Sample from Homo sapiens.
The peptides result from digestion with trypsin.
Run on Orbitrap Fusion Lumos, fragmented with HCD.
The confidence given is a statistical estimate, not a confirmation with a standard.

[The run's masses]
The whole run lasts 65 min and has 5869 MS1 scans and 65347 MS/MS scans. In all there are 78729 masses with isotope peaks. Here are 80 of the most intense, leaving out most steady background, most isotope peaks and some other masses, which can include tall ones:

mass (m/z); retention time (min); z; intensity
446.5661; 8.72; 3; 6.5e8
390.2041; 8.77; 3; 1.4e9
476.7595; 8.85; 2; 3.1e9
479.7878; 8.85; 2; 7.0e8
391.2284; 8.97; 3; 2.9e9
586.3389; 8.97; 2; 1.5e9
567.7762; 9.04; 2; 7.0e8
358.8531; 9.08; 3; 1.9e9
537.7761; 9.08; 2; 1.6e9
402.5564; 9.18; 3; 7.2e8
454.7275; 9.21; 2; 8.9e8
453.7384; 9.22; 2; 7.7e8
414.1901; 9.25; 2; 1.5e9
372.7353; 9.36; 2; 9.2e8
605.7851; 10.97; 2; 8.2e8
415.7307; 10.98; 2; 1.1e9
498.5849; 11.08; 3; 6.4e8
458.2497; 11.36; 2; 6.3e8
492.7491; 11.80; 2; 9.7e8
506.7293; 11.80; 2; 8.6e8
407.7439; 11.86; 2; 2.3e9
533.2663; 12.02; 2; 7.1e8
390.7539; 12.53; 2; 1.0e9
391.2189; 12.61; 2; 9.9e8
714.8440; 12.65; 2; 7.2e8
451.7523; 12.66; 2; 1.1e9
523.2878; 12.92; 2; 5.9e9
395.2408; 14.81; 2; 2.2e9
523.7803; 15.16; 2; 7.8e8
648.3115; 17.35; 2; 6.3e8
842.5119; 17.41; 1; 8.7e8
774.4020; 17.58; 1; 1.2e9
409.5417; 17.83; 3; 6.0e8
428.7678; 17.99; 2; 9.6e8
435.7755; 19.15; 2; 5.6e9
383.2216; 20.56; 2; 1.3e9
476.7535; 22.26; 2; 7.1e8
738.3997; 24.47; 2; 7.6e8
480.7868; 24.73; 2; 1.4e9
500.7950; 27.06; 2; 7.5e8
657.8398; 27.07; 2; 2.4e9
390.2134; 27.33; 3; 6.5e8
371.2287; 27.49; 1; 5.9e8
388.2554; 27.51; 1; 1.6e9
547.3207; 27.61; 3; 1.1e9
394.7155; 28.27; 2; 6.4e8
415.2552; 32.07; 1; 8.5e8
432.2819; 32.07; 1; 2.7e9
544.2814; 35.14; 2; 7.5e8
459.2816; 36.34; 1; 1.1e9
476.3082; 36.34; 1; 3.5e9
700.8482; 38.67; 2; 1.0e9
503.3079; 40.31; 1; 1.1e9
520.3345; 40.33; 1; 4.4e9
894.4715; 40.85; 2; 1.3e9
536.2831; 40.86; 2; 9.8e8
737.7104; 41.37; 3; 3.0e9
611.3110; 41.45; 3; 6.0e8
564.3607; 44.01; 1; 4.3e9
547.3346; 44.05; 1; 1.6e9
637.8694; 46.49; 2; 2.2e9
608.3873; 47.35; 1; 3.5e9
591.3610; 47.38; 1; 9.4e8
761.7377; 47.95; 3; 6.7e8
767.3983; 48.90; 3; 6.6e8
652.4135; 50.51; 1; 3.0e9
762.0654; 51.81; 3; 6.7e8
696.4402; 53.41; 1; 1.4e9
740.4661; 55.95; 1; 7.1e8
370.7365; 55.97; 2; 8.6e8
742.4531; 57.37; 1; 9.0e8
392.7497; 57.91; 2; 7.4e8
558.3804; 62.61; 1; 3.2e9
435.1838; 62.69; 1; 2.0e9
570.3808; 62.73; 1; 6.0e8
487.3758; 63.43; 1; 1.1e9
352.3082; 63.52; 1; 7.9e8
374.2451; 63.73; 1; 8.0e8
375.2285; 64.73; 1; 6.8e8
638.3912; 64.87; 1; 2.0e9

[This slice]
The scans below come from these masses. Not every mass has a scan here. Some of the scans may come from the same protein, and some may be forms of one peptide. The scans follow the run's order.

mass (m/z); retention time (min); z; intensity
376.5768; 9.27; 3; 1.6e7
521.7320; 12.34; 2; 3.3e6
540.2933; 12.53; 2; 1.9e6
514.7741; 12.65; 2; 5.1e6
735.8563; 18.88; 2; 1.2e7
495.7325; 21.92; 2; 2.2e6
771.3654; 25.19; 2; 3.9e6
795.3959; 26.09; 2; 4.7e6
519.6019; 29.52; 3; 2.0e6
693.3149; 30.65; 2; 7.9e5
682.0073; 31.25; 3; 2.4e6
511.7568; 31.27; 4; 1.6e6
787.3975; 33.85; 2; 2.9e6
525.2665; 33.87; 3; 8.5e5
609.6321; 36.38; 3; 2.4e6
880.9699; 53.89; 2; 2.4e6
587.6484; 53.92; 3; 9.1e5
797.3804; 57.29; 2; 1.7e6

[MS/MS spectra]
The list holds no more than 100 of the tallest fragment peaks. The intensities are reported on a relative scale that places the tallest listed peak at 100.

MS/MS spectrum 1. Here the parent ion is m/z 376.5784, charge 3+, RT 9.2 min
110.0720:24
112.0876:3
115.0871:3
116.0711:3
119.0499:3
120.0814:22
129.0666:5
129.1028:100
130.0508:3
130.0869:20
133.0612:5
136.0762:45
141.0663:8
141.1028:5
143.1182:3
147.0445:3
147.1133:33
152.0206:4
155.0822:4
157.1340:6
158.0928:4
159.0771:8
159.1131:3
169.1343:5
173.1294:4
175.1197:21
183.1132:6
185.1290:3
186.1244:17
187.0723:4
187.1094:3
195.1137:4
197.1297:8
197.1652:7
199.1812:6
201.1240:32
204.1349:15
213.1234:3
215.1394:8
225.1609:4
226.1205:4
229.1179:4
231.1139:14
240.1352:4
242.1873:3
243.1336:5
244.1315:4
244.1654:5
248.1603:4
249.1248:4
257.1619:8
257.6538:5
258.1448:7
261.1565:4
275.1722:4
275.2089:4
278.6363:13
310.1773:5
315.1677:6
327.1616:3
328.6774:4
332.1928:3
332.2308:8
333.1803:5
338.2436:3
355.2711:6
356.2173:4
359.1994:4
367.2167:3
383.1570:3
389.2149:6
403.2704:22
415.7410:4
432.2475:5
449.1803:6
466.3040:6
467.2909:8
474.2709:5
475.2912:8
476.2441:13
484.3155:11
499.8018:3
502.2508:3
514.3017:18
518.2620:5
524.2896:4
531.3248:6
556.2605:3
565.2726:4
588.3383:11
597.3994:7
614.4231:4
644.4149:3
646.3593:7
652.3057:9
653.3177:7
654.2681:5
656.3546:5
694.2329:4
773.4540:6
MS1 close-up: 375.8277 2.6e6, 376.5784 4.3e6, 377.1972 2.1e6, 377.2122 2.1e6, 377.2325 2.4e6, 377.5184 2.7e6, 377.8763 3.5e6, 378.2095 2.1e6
Peptide candidates:
1) KLIELQAGKK	0.99
Source protein: Glucosidase 2 subunit beta (PRKCSH, P14314)
Fragment ions:
- 129.1028: y1-H2O
- 130.0869: y1-NH3
- 147.1133: y1
- 169.1343: b3-H2O++
- 225.1609: b2-NH3
- 242.1873: b2
- 257.1619: AGK internal
- 257.6538: y5-NH3++
- 275.2089: y2
- 332.2308: y3
- 338.2436: b3-NH3
- 355.2711: b3
- 356.2173: LIE internal
- 403.2704: y4
- 466.3040: b4-H2O
- 467.2909: b4-NH3
- 484.3155: b4
- 514.3017: y5-NH3
- 531.3248: y5
- 597.3994: b5
- 644.4149: y6
- 773.4540: y7

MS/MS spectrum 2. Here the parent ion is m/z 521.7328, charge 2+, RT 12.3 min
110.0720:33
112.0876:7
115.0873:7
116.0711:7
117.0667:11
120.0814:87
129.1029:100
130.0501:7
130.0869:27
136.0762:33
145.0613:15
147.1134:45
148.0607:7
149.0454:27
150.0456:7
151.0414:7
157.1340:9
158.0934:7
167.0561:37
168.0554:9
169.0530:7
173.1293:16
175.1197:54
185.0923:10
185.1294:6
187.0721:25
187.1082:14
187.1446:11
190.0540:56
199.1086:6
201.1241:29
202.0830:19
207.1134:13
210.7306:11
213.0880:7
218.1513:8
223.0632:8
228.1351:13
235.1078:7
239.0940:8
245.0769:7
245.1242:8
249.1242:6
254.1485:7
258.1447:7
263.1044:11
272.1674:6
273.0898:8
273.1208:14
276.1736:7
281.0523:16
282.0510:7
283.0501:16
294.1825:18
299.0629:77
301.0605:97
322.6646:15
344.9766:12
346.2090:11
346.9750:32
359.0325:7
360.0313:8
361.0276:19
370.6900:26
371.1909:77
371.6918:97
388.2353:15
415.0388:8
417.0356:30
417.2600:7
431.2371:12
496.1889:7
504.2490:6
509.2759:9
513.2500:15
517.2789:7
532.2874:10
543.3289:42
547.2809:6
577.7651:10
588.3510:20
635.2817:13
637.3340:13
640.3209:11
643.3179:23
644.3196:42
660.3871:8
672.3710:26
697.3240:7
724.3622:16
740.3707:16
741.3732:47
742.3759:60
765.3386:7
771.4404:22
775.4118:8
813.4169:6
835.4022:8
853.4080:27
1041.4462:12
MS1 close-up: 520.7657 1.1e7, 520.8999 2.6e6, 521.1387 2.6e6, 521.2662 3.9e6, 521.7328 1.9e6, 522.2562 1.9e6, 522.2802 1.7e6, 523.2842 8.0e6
Peptide candidates:
1) (ac)-M(ox)ESGAYGAAK	0.90
Source protein: Synaptogyrin-2 (SYNGR2, O43760)
Fragment ions:
- 129.1029: y1-H2O
- 130.0869: y1-NH3
- 136.0762: Imm-Y
- 147.1134: y1
- 190.0540: b1
- 201.1241: y2-NH3
- 218.1513: y2
- 346.2090: y4
- 509.2759: y5
- 637.3340: y7
- 724.3622: y8
- 835.4022: y9-H2O
- 853.4080: y9

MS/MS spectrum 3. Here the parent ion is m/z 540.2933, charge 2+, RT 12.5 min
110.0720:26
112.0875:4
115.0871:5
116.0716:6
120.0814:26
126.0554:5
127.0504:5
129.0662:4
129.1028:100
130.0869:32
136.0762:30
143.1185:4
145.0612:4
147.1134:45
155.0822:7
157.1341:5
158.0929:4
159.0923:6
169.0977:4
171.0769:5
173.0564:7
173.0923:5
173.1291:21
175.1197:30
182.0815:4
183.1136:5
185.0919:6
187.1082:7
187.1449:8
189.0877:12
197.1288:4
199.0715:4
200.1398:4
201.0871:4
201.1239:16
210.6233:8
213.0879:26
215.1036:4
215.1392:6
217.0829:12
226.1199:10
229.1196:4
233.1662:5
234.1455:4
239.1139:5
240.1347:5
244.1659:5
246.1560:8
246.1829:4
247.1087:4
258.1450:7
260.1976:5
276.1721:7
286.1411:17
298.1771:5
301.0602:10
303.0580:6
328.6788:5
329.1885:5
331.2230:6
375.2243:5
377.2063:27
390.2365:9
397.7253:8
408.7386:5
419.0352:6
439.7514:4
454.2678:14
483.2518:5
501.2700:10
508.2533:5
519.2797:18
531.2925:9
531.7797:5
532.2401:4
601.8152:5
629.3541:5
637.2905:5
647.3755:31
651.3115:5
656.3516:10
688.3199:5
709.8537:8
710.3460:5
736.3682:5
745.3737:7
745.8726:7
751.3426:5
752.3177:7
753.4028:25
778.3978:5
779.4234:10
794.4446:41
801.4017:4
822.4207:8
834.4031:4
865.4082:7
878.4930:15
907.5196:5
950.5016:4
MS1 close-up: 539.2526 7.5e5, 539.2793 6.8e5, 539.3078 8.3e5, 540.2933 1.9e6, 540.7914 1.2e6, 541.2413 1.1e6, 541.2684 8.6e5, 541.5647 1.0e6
Peptide candidates:
1) GDIFKEGSVK	0.99
Source protein: CD2-associated protein (CD2AP, Q9Y5K6)
Fragment ions:
- 120.0814: Imm-F
- 129.1028: y1-H2O
- 130.0869: y1-NH3
- 145.0612: a2
- 147.1134: y1
- 173.0564: b2
- 246.1829: y2
- 258.1450: a3
- 286.1411: b3
- 390.2365: y4
- 397.7253: y7++
- 454.2678: y8++
- 501.2700: y5-H2O
- 519.2797: y5
- 531.2925: parent-H2O++
- 531.7797: parent-NH3++
- 647.3755: y6
- 794.4446: y7
- 834.4031: b8

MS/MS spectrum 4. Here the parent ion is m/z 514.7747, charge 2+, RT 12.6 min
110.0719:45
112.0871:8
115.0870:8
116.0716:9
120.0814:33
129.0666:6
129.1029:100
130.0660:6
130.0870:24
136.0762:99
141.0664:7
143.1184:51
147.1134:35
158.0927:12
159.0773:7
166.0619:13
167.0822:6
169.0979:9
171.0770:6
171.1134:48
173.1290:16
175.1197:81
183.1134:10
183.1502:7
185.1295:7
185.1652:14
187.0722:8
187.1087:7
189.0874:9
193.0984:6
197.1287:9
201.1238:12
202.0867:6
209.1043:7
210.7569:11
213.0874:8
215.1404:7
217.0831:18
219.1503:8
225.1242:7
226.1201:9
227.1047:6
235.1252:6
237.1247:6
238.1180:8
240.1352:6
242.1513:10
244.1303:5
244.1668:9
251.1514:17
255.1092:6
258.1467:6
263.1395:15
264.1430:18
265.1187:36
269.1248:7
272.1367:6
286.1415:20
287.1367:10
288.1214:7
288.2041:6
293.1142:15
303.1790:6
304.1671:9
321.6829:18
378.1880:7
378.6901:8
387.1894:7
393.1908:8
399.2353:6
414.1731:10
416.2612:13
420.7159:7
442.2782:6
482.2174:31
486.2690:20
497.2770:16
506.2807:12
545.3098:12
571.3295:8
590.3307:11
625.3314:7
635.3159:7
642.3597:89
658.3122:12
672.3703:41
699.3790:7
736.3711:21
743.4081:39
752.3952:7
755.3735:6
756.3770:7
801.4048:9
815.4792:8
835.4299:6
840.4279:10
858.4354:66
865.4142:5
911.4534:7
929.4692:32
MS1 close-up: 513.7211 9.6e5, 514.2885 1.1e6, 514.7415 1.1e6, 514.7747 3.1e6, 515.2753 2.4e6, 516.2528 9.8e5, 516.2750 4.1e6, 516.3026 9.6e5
Peptide candidates:
1) VADTPELQR	0.99
Source protein: LIM and SH3 domain protein 1 (LASP1, Q14847)
Fragment ions:
- 112.0871: Imm-R-NH3
- 143.1184: a2
- 158.0927: y1-NH3
- 171.1134: b2
- 175.1197: y1
- 258.1467: a3
- 286.1415: b3
- 288.1214: ADT internal
- 303.1790: y2
- 321.6829: y5++
- 387.1894: b4
- 399.2353: y3-NH3
- 416.2612: y3
- 420.7159: y7-H2O++
- 545.3098: y4
- 625.3314: y5-NH3
- 642.3597: y5
- 743.4081: y6
- 840.4279: y7-H2O
- 858.4354: y7
- 911.4534: y8-H2O
- 929.4692: y8

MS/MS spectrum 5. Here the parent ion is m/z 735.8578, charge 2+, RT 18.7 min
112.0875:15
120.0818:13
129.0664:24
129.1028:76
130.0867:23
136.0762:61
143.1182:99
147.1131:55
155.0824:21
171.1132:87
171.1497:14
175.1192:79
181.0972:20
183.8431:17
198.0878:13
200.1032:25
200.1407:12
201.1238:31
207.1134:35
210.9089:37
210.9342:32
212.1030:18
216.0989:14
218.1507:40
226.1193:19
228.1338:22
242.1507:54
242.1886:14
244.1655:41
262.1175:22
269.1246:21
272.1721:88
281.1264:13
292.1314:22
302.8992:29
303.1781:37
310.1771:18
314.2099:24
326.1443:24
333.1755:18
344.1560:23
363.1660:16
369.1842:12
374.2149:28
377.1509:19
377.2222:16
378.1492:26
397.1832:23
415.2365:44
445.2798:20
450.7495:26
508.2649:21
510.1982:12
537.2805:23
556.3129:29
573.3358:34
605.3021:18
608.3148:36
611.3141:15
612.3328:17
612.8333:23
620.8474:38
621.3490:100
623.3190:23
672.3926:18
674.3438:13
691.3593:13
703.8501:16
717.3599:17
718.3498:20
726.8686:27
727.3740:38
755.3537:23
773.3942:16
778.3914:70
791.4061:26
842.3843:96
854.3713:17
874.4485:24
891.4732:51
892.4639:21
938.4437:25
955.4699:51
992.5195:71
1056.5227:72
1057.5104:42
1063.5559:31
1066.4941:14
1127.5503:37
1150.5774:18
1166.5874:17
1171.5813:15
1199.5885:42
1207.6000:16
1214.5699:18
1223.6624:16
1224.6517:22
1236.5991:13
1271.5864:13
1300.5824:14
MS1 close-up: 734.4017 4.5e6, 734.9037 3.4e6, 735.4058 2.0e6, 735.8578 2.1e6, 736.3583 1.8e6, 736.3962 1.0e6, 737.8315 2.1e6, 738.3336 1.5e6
Peptide candidates:
1) AGAGSATLSM(ox)AYAGAR	0.99
Source protein: Malate dehydrogenase, mitochondrial (MDH2, P40926)
Fragment ions:
- 112.0875: Imm-R-NH3
- 129.0664: b2
- 136.0762: Imm-Y
- 175.1192: y1
- 198.0878: AGS-H2O internal
- 200.1032: b3
- 216.0989: AGS internal
- 292.1314: YAG internal
- 303.1781: y3
- 326.1443: b5-H2O
- 344.1560: b5
- 363.1660: AYAG internal
- 374.2149: y4
- 397.1832: b6-H2O
- 537.2805: y5
- 608.3148: y6
- 611.3141: b8-H2O
- 755.3537: y7
- 842.3843: y8
- 891.4732: y9-CH4SO
- 938.4437: y9-NH3
- 955.4699: y9
- 992.5195: y10-CH4SO
- 1056.5227: y10
- 1063.5559: y11-CH4SO
- 1127.5503: y11
- 1214.5699: y12

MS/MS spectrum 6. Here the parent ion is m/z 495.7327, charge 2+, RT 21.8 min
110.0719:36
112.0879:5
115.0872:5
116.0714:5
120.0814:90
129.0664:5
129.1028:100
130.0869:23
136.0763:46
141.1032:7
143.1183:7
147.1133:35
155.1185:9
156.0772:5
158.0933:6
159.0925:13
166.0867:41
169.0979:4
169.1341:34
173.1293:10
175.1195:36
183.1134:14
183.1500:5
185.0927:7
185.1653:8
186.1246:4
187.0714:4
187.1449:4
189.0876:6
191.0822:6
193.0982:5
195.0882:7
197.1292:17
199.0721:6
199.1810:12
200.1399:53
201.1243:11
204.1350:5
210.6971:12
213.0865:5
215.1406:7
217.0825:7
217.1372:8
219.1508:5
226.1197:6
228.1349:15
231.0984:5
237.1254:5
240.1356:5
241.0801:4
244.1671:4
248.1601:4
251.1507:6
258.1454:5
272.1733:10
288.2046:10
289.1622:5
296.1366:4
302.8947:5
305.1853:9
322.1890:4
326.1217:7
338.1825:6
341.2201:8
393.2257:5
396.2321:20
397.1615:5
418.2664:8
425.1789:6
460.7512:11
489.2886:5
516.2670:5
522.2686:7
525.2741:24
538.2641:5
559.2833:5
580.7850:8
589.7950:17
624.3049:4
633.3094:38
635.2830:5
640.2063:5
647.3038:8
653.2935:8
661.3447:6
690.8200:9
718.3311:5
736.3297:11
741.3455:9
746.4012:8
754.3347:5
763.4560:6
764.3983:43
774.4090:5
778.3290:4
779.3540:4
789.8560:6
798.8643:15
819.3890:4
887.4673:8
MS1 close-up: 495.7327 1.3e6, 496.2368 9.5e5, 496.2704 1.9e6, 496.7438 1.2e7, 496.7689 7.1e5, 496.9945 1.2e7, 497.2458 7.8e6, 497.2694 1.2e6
Peptide candidates:
1) GHTEIDTAF	0.80
2) GHTELDTAF	0.05
These differ only by I and L, which have the same mass.
Source protein: Aldo-keto reductase family 7 member A3 (AKR7A3, O95154) (or a close relative)
Fragment ions (best match):
- 110.0719: Imm-H
- 120.0814: Imm-F
- 166.0867: y1
- 195.0882: b2
- 237.1254: y2
- 296.1366: b3
- 425.1789: b4
- 538.2641: b5
- 635.2830: b6-H2O
- 653.2935: b6
- 736.3297: b7-H2O
- 754.3347: b7

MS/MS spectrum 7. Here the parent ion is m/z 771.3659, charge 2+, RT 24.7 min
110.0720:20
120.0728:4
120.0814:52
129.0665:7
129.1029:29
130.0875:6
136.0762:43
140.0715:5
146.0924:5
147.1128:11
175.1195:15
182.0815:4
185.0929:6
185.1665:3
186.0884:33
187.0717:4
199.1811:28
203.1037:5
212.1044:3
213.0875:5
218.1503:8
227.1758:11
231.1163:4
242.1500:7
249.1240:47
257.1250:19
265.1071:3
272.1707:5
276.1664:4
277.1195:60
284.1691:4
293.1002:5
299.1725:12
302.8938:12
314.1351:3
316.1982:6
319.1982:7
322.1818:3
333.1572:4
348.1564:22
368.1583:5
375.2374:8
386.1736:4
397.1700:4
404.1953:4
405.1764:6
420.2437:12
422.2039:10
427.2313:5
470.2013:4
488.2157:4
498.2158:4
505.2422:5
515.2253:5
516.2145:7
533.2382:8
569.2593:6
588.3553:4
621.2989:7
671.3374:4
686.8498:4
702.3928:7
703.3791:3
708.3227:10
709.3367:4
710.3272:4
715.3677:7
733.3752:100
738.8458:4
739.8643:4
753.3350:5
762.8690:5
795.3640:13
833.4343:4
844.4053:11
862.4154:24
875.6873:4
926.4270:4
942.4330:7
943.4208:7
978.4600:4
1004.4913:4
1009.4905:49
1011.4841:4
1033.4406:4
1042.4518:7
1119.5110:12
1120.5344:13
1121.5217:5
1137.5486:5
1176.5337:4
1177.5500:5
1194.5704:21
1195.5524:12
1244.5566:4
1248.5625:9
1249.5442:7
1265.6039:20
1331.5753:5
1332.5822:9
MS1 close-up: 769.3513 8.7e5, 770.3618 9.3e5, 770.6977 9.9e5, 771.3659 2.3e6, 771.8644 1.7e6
Peptide candidates:
1) FEAGQFEPSETTAK	0.99
Source protein: Isoform 2 of Cytochrome c oxidase assembly factor 6 homolog (COA6, Q5JTJ3-2) (or a close relative)
Fragment ions:
- 120.0814: Imm-F
- 129.0665: AG internal
- 129.1029: y1-H2O
- 130.0875: y1-NH3
- 147.1128: y1
- 185.0929: PS internal
- 186.0884: GQ internal
- 203.1037: TT internal
- 218.1503: y2
- 249.1240: a2
- 257.1250: AGQ internal
- 277.1195: b2
- 314.1351: EPS internal
- 319.1982: y3
- 333.1572: GQF internal
- 348.1564: b3
- 404.1953: AGQF internal
- 405.1764: b4
- 420.2437: y4
- 505.2422: y9++
- 515.2253: b5-H2O
- 516.2145: b5-NH3
- 533.2382: b5
- 715.3677: y7-H2O
- 733.3752: y7
- 844.4053: y8-H2O
- 862.4154: y8
- 1009.4905: y9
- 1120.5344: y10-NH3
- 1137.5486: y10
- 1177.5500: y11-NH3
- 1194.5704: y11
- 1248.5625: y12-NH3
- 1265.6039: y12

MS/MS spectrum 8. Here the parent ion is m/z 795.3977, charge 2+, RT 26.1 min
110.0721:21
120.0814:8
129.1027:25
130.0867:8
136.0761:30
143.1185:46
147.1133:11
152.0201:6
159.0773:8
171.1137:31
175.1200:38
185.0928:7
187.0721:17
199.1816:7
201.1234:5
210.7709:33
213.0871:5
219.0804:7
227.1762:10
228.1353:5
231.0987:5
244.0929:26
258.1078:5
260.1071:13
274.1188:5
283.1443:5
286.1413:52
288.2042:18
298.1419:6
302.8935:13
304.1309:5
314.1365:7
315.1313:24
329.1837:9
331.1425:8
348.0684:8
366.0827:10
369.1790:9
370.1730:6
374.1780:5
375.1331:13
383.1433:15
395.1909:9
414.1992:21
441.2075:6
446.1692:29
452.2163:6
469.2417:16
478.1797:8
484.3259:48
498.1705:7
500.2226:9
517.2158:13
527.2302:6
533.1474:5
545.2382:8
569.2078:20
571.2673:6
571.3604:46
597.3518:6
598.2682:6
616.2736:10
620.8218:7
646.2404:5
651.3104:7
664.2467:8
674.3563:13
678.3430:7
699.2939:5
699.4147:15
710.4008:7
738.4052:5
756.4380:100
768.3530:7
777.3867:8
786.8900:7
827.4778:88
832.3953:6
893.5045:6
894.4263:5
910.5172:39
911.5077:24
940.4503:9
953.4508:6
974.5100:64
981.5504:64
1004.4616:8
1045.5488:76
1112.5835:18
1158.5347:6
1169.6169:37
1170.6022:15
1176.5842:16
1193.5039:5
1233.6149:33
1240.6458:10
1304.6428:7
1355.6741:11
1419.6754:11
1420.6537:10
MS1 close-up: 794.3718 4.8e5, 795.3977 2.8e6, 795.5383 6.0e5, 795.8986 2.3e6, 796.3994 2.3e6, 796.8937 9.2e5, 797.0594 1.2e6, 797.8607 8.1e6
Peptide candidates:
1) AVDAGMAM(ox)AGQSPVLR	0.99
Source protein: Polypyrimidine tract-binding protein 1 (PTBP1, P26599)
Fragment ions:
- 143.1185: a2
- 159.0773: DA-CO internal
- 171.1137: b2
- 175.1200: y1
- 185.0928: SP internal
- 187.0721: DA internal
- 219.0804: AM(ox) internal
- 244.0929: DAG internal
- 260.1071: AGM internal
- 286.1413: b3
- 288.2042: y2
- 331.1425: AGMA internal
- 370.1730: GQSP internal
- 375.1331: DAGM internal
- 414.1992: b5
- 484.3259: y4
- 527.2302: b6-H2O
- 545.2382: b6
- 571.3604: y5
- 598.2682: b7-H2O
- 616.2736: b7
- 699.4147: y6
- 756.4380: y7
- 786.8900: parent-NH3++
- 827.4778: y8
- 910.5172: y9-CH4SO
- 974.5100: y9
- 981.5504: y10-CH4SO
- 1045.5488: y10
- 1112.5835: y11-CH4SO
- 1169.6169: y12-CH4SO
- 1176.5842: y11
- 1233.6149: y12
- 1240.6458: y13-CH4SO
- 1304.6428: y13
- 1355.6741: y14-CH4SO
- 1419.6754: y14

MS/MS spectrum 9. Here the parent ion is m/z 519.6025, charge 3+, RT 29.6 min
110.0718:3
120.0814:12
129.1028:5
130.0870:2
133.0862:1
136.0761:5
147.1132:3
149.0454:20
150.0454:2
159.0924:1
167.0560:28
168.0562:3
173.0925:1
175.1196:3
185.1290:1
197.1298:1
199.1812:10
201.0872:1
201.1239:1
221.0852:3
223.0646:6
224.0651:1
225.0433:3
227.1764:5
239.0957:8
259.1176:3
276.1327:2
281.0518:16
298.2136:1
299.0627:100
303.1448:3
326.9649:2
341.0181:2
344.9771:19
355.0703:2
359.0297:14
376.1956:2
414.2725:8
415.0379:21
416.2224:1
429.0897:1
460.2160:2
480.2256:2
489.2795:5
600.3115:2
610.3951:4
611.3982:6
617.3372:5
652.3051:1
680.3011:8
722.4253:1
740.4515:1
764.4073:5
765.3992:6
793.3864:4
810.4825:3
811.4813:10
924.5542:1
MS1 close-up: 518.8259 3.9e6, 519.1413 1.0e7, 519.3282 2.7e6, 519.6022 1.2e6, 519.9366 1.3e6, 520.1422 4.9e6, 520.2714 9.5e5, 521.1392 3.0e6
Peptide candidates:
1) RSTDYGIFQINSR	0.90
Source protein: Lysozyme C (LYZ, P61626)
Fragment ions:
- 120.0814: Imm-F
- 136.0761: Imm-Y
- 175.1196: y1
- 376.1956: y3
- 460.2160: b4
- 489.2795: y4
- 600.3115: y5-NH3
- 617.3372: y5
- 652.3051: a6
- 680.3011: b6
- 764.4073: y6
- 793.3864: b7

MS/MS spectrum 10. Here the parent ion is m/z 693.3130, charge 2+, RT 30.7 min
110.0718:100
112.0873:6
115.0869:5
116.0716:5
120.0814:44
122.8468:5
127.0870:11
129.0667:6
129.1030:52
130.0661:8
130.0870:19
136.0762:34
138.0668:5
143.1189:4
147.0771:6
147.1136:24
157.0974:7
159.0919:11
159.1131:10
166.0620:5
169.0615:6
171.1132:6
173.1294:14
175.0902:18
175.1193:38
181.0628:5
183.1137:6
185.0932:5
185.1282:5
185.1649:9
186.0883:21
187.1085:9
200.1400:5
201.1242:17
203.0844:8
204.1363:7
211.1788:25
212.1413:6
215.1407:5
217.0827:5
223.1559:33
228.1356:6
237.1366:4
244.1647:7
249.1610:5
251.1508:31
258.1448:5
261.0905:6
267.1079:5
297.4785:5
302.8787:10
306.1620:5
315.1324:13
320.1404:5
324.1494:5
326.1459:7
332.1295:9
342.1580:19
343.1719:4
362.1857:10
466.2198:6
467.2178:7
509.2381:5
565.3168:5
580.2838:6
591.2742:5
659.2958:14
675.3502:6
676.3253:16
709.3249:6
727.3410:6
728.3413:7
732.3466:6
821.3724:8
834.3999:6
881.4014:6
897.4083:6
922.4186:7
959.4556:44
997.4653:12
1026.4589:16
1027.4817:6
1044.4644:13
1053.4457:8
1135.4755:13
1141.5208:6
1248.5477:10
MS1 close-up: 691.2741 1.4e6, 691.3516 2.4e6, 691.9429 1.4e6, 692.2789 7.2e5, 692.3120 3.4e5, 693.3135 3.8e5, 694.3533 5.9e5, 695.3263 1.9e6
Peptide candidates:
1) HLEEAFTSEHW	0.99
Source protein: Dolichyl-diphosphooligosaccharide--protein glycosyltransferase subunit STT3B (STT3B, Q8TCJ2)
Fragment ions:
- 110.0718: Imm-H
- 120.0814: Imm-F
- 159.0919: Imm-W
- 223.1559: a2
- 251.1508: b2
- 324.1494: y2-H2O
- 342.1580: y2
- 362.1857: b3-H2O
- 509.2381: b4
- 580.2838: b5
- 591.2742: b10++
- 709.3249: b6-H2O
- 727.3410: b6
- 897.4083: b8-H2O
- 1026.4589: b9-H2O
- 1044.4644: b9
- 1135.4755: y9
- 1248.5477: y10

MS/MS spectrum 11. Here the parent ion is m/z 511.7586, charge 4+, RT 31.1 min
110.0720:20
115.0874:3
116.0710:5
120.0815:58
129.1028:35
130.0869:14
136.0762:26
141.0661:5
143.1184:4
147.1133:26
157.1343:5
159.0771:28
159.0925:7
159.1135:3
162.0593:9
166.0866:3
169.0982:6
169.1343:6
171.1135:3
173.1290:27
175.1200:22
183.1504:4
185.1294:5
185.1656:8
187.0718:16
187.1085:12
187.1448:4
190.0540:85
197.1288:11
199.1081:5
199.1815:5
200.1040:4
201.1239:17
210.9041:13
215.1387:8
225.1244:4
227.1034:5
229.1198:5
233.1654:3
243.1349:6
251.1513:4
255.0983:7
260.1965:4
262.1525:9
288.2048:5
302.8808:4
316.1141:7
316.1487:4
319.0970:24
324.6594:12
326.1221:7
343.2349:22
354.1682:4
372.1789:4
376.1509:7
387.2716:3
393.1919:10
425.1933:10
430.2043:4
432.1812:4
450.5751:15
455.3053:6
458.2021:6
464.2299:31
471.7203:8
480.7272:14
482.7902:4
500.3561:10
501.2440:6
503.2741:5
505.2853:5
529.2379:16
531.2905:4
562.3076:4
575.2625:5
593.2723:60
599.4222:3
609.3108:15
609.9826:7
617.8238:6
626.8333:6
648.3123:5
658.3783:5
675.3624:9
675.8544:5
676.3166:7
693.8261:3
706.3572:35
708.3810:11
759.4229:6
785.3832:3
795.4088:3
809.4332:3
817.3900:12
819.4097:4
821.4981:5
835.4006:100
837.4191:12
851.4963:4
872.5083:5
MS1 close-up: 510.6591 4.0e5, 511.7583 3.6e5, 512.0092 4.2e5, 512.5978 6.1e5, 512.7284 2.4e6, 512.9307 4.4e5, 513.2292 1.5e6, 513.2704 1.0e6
Peptide candidates:
1) GDREAFEETHLTSLDPVK	0.99
Source protein: Pyridoxine-5'-phosphate oxidase (PNPO, Q9NVS9)
Fragment ions:
- 110.0720: Imm-H
- 120.0815: Imm-F
- 129.1028: y1-H2O
- 130.0869: y1-NH3
- 147.1133: y1
- 343.2349: y3
- 430.2043: a4
- 458.2021: b4
- 501.2440: a5
- 505.2853: y9++
- 529.2379: b5
- 648.3123: a6
- 658.3783: y6
- 675.8544: y12-H2O++
- 676.3166: b6
- 693.8261: b12++
- 759.4229: y7
- 785.3832: y14-NH3++
- 872.5083: y8

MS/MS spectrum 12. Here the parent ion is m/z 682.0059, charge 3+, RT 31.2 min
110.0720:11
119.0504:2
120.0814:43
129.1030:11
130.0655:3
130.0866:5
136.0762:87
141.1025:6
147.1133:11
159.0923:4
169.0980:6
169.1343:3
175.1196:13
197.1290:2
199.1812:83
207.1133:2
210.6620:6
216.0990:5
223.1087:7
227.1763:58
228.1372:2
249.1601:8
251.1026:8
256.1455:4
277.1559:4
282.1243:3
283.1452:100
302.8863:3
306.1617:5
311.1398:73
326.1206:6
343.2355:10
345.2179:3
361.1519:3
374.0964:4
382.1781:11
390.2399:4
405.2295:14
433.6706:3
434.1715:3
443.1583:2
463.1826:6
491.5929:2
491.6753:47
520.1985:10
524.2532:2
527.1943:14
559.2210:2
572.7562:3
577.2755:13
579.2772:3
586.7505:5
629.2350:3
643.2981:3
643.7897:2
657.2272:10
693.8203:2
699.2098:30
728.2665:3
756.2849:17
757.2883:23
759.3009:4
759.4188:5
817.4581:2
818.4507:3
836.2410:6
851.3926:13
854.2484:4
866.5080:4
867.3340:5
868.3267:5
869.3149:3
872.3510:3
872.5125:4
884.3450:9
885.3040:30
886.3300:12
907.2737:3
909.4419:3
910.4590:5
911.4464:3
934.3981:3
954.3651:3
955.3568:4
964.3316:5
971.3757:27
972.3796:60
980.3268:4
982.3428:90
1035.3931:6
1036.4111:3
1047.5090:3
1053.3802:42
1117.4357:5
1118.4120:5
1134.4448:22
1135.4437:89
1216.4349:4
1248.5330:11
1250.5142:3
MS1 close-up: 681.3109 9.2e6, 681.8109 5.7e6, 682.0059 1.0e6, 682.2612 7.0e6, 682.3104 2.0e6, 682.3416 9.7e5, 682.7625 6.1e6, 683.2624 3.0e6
The same neutral mass as scan 11, in a different charge state and at about the same time. The peaks in common include scan 11's b12++, y1, y3 and y8.
Peptide candidates:
1) GDREAFEETHLTSLDPVK	0.90
Source protein: Pyridoxine-5'-phosphate oxidase (PNPO, Q9NVS9)
Fragment ions:
- 110.0720: Imm-H
- 120.0814: Imm-F
- 129.1030: y1-H2O
- 130.0866: y1-NH3
- 147.1133: y1
- 343.2355: y3
- 586.7505: b10++
- 643.2981: b11++
- 693.8203: b12++
- 851.3926: b15++
- 872.5125: y8
- 934.3981: b8

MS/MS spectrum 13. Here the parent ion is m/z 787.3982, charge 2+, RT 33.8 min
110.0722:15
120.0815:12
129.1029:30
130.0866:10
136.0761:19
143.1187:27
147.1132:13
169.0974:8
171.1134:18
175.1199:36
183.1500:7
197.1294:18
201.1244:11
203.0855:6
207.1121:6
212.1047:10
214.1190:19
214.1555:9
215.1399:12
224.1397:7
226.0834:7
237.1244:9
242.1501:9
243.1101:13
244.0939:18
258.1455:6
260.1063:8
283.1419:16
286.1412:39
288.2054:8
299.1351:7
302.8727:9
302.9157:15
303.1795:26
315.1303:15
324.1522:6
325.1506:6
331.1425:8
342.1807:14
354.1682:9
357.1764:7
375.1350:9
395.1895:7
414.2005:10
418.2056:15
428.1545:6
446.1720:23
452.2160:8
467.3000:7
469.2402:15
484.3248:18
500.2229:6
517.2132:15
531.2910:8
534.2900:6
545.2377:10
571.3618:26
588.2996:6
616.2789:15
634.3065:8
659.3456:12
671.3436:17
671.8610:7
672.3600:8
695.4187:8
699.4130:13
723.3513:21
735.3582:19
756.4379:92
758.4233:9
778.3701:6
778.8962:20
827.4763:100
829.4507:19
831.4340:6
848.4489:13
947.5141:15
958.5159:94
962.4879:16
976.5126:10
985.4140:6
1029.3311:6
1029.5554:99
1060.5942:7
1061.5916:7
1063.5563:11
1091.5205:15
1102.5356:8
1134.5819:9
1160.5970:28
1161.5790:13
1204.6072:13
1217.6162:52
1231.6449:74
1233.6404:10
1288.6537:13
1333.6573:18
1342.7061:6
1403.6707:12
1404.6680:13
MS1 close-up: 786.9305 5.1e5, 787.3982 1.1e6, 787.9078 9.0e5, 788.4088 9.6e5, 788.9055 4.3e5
Relative to scan 8, this peptide measures about 16.00 Da lighter. The peaks in common include scan 8's b7, y1, y2, y4, y5, y6, y7 and y8. Moved by the same mass: that scan's y9 to 958.5159, y10 to 1029.5554, y11 to 1160.5970, y12 to 1217.6162, y13 to 1288.6537.
Peptide candidates:
1) AVDAGMAMAGQSPVLR	0.99
Source protein: Polypyrimidine tract-binding protein 1 (PTBP1, P26599)
Fragment ions:
- 143.1187: a2
- 171.1134: b2
- 175.1199: y1
- 197.1294: PV internal
- 203.0855: MA internal
- 244.0939: DAG internal
- 258.1455: a3
- 260.1063: AGM internal
- 286.1412: b3
- 288.2054: y2
- 331.1425: AGMA internal
- 357.1764: b4
- 375.1350: DAGM internal
- 414.2005: b5
- 467.3000: y4-NH3
- 484.3248: y4
- 545.2377: b6
- 571.3618: y5
- 616.2789: b7
- 699.4130: y6
- 756.4379: y7
- 827.4763: y8
- 958.5159: y9
- 1029.5554: y10
- 1160.5970: y11
- 1217.6162: y12
- 1288.6537: y13
- 1403.6707: y14
- 1404.6680: y14 iso1

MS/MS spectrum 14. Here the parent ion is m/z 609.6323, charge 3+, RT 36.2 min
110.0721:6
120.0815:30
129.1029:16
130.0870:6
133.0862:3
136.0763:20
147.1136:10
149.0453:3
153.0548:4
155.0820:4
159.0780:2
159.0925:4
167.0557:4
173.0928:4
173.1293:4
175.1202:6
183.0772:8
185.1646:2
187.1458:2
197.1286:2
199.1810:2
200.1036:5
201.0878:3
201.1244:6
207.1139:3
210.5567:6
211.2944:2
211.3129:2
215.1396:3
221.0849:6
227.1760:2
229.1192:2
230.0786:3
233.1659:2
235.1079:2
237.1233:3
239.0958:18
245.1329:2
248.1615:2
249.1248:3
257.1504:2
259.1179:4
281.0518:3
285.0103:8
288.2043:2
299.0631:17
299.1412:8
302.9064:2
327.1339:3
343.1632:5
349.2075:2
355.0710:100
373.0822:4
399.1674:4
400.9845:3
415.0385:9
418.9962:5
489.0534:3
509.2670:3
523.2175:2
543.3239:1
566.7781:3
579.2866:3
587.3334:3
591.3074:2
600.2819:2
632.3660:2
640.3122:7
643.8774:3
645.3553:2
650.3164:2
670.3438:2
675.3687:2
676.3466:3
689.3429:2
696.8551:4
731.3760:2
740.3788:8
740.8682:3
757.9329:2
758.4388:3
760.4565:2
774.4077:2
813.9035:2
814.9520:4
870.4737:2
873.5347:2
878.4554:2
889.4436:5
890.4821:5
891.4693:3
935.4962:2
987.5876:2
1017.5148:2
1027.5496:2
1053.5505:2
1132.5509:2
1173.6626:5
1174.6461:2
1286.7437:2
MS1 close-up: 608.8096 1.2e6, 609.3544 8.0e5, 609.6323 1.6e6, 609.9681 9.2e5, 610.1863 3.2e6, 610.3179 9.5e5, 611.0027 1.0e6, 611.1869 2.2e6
Peptide candidates:
1) AESFIAVGM(ox)AAPSM(ox)KER	0.90
Source protein: Isoform 2 of Cytochrome c oxidase assembly factor 6 homolog (COA6, Q5JTJ3-2)
Fragment ions:
- 120.0815: Imm-F
- 173.0928: a2
- 175.1202: y1
- 183.0772: b2-H2O
- 201.0878: b2
- 640.3122: y12++
- 696.8551: y13++
- 813.9035: y15++
Likely interfering peptide: AQNDLIWNIKDELKK/3 at m/z 610.01, with y1 147.1136, b2 200.1036, y5 632.3660, y6 760.4565, y8 987.5876, y9 1173.6626, y10 1286.7437

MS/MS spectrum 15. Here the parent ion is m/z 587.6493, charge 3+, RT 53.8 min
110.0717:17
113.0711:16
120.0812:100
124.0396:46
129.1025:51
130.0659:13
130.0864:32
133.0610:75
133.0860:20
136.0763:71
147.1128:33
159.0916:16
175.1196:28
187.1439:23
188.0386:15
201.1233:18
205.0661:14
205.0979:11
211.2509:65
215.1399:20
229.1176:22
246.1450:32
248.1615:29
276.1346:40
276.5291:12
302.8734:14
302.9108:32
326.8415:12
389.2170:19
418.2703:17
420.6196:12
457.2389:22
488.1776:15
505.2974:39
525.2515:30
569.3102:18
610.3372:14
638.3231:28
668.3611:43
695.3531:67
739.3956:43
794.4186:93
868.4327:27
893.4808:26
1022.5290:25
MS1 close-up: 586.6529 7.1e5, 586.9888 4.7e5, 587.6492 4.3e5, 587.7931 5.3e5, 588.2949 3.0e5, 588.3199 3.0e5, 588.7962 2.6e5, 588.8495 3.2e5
Peptide candidates:
1) (pyro)-QLYHLGVVEAYSGLTK	0.99
Source protein: ATP-dependent RNA helicase A (DHX9, Q08211)
Fragment ions:
- 110.0717: Imm-H
- 129.1025: y1-H2O
- 130.0864: y1-NH3
- 136.0763: Imm-Y
- 147.1128: y1
- 187.1439: LT-CO internal
- 201.1233: y4-NH3++
- 215.1399: LT internal
- 229.1176: VE internal
- 248.1615: y2
- 418.2703: y4
- 505.2974: y5
- 525.2515: b4
- 610.3372: y12-NH3++
- 638.3231: b5
- 668.3611: y6
- 695.3531: b6
- 739.3956: y7
- 794.4186: b7
- 868.4327: y8
- 893.4808: b8
- 1022.5290: b9

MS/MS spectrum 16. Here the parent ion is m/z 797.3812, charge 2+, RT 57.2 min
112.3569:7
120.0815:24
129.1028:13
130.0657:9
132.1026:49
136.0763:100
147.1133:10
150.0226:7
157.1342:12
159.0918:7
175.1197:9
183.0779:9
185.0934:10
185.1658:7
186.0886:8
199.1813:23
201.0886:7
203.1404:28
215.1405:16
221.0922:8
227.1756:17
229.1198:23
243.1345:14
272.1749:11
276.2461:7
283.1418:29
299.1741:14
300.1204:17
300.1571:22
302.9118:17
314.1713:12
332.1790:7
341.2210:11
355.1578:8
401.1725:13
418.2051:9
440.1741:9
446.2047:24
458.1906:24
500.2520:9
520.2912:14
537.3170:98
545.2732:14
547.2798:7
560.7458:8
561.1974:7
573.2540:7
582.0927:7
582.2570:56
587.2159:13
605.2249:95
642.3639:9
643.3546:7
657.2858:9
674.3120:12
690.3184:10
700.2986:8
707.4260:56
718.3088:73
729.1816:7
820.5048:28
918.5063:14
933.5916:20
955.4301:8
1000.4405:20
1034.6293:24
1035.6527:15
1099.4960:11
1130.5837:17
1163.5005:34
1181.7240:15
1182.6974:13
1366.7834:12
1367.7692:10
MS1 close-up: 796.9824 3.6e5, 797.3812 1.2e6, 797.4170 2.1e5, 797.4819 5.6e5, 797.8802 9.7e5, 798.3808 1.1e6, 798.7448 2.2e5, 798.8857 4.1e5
Peptide candidates:
1) (+26)-TGDTGM(ox)LPANYVEAI	0.90
Source protein: LIM and SH3 domain protein 1 (LASP1, Q14847)
Fragment ions:
- 132.1026: y1
- 136.0763: Imm-Y
- 185.0934: b2
- 203.1404: y2
- 283.1418: PAN internal
- 300.1204: b3
- 300.1571: VEA internal
- 314.1713: y3-H2O
- 332.1790: y3
- 401.1725: b4
- 440.1741: b5-H2O
- 446.2047: PANY internal
- 458.1906: b5
- 545.2732: PANYV internal
- 587.2159: b6-H2O
- 605.2249: b6
- 690.3184: a7
- 700.2986: b7-H2O
- 718.3088: b7
- 1000.4405: b10
- 1163.5005: b11

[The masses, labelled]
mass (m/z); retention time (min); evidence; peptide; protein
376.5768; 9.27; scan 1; KLIELQAGKK; PRKCSH
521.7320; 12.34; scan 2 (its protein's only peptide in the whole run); (ac)-M(ox)ESGAYGAAK; SYNGR2 (rests on one peptide)
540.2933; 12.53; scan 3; GDIFKEGSVK; CD2AP
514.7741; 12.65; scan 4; VADTPELQR; LASP1
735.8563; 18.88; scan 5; AGAGSATLSM(ox)AYAGAR; MDH2
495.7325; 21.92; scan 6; GHTEIDTAF (I or L uncertain); AKR7A3 (or a close relative)
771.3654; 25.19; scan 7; FEAGQFEPSETTAK; COA6 (or a close relative)
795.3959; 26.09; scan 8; AVDAGMAM(ox)AGQSPVLR; PTBP1
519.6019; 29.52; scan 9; RSTDYGIFQINSR; LYZ
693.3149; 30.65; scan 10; HLEEAFTSEHW; STT3B
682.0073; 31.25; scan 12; GDREAFEETHLTSLDPVK; PNPO
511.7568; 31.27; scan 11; GDREAFEETHLTSLDPVK; PNPO
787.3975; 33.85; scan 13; AVDAGMAMAGQSPVLR; PTBP1
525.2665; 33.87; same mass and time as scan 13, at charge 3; AVDAGMAMAGQSPVLR; PTBP1
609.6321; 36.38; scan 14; AESFIAVGM(ox)AAPSM(ox)KER; COA6
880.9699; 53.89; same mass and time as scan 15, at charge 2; (pyro)-QLYHLGVVEAYSGLTK; DHX9
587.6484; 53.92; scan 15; (pyro)-QLYHLGVVEAYSGLTK; DHX9
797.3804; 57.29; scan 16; (+26)-TGDTGM(ox)LPANYVEAI; LASP1

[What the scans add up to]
- Scans 4 and 16: 2 peptides of LIM and SH3 domain protein 1 (LASP1, Q14847). These scans cover residues 101-109 and 247-261 of its 261 residues.
- Scans 7 and 14: 2 peptides of Isoform 2 of Cytochrome c oxidase assembly factor 6 homolog (COA6, Q5JTJ3-2). These scans cover residues 69-85 and 141-154 of its 155 residues. 1 of the peptides could also come from a close relative.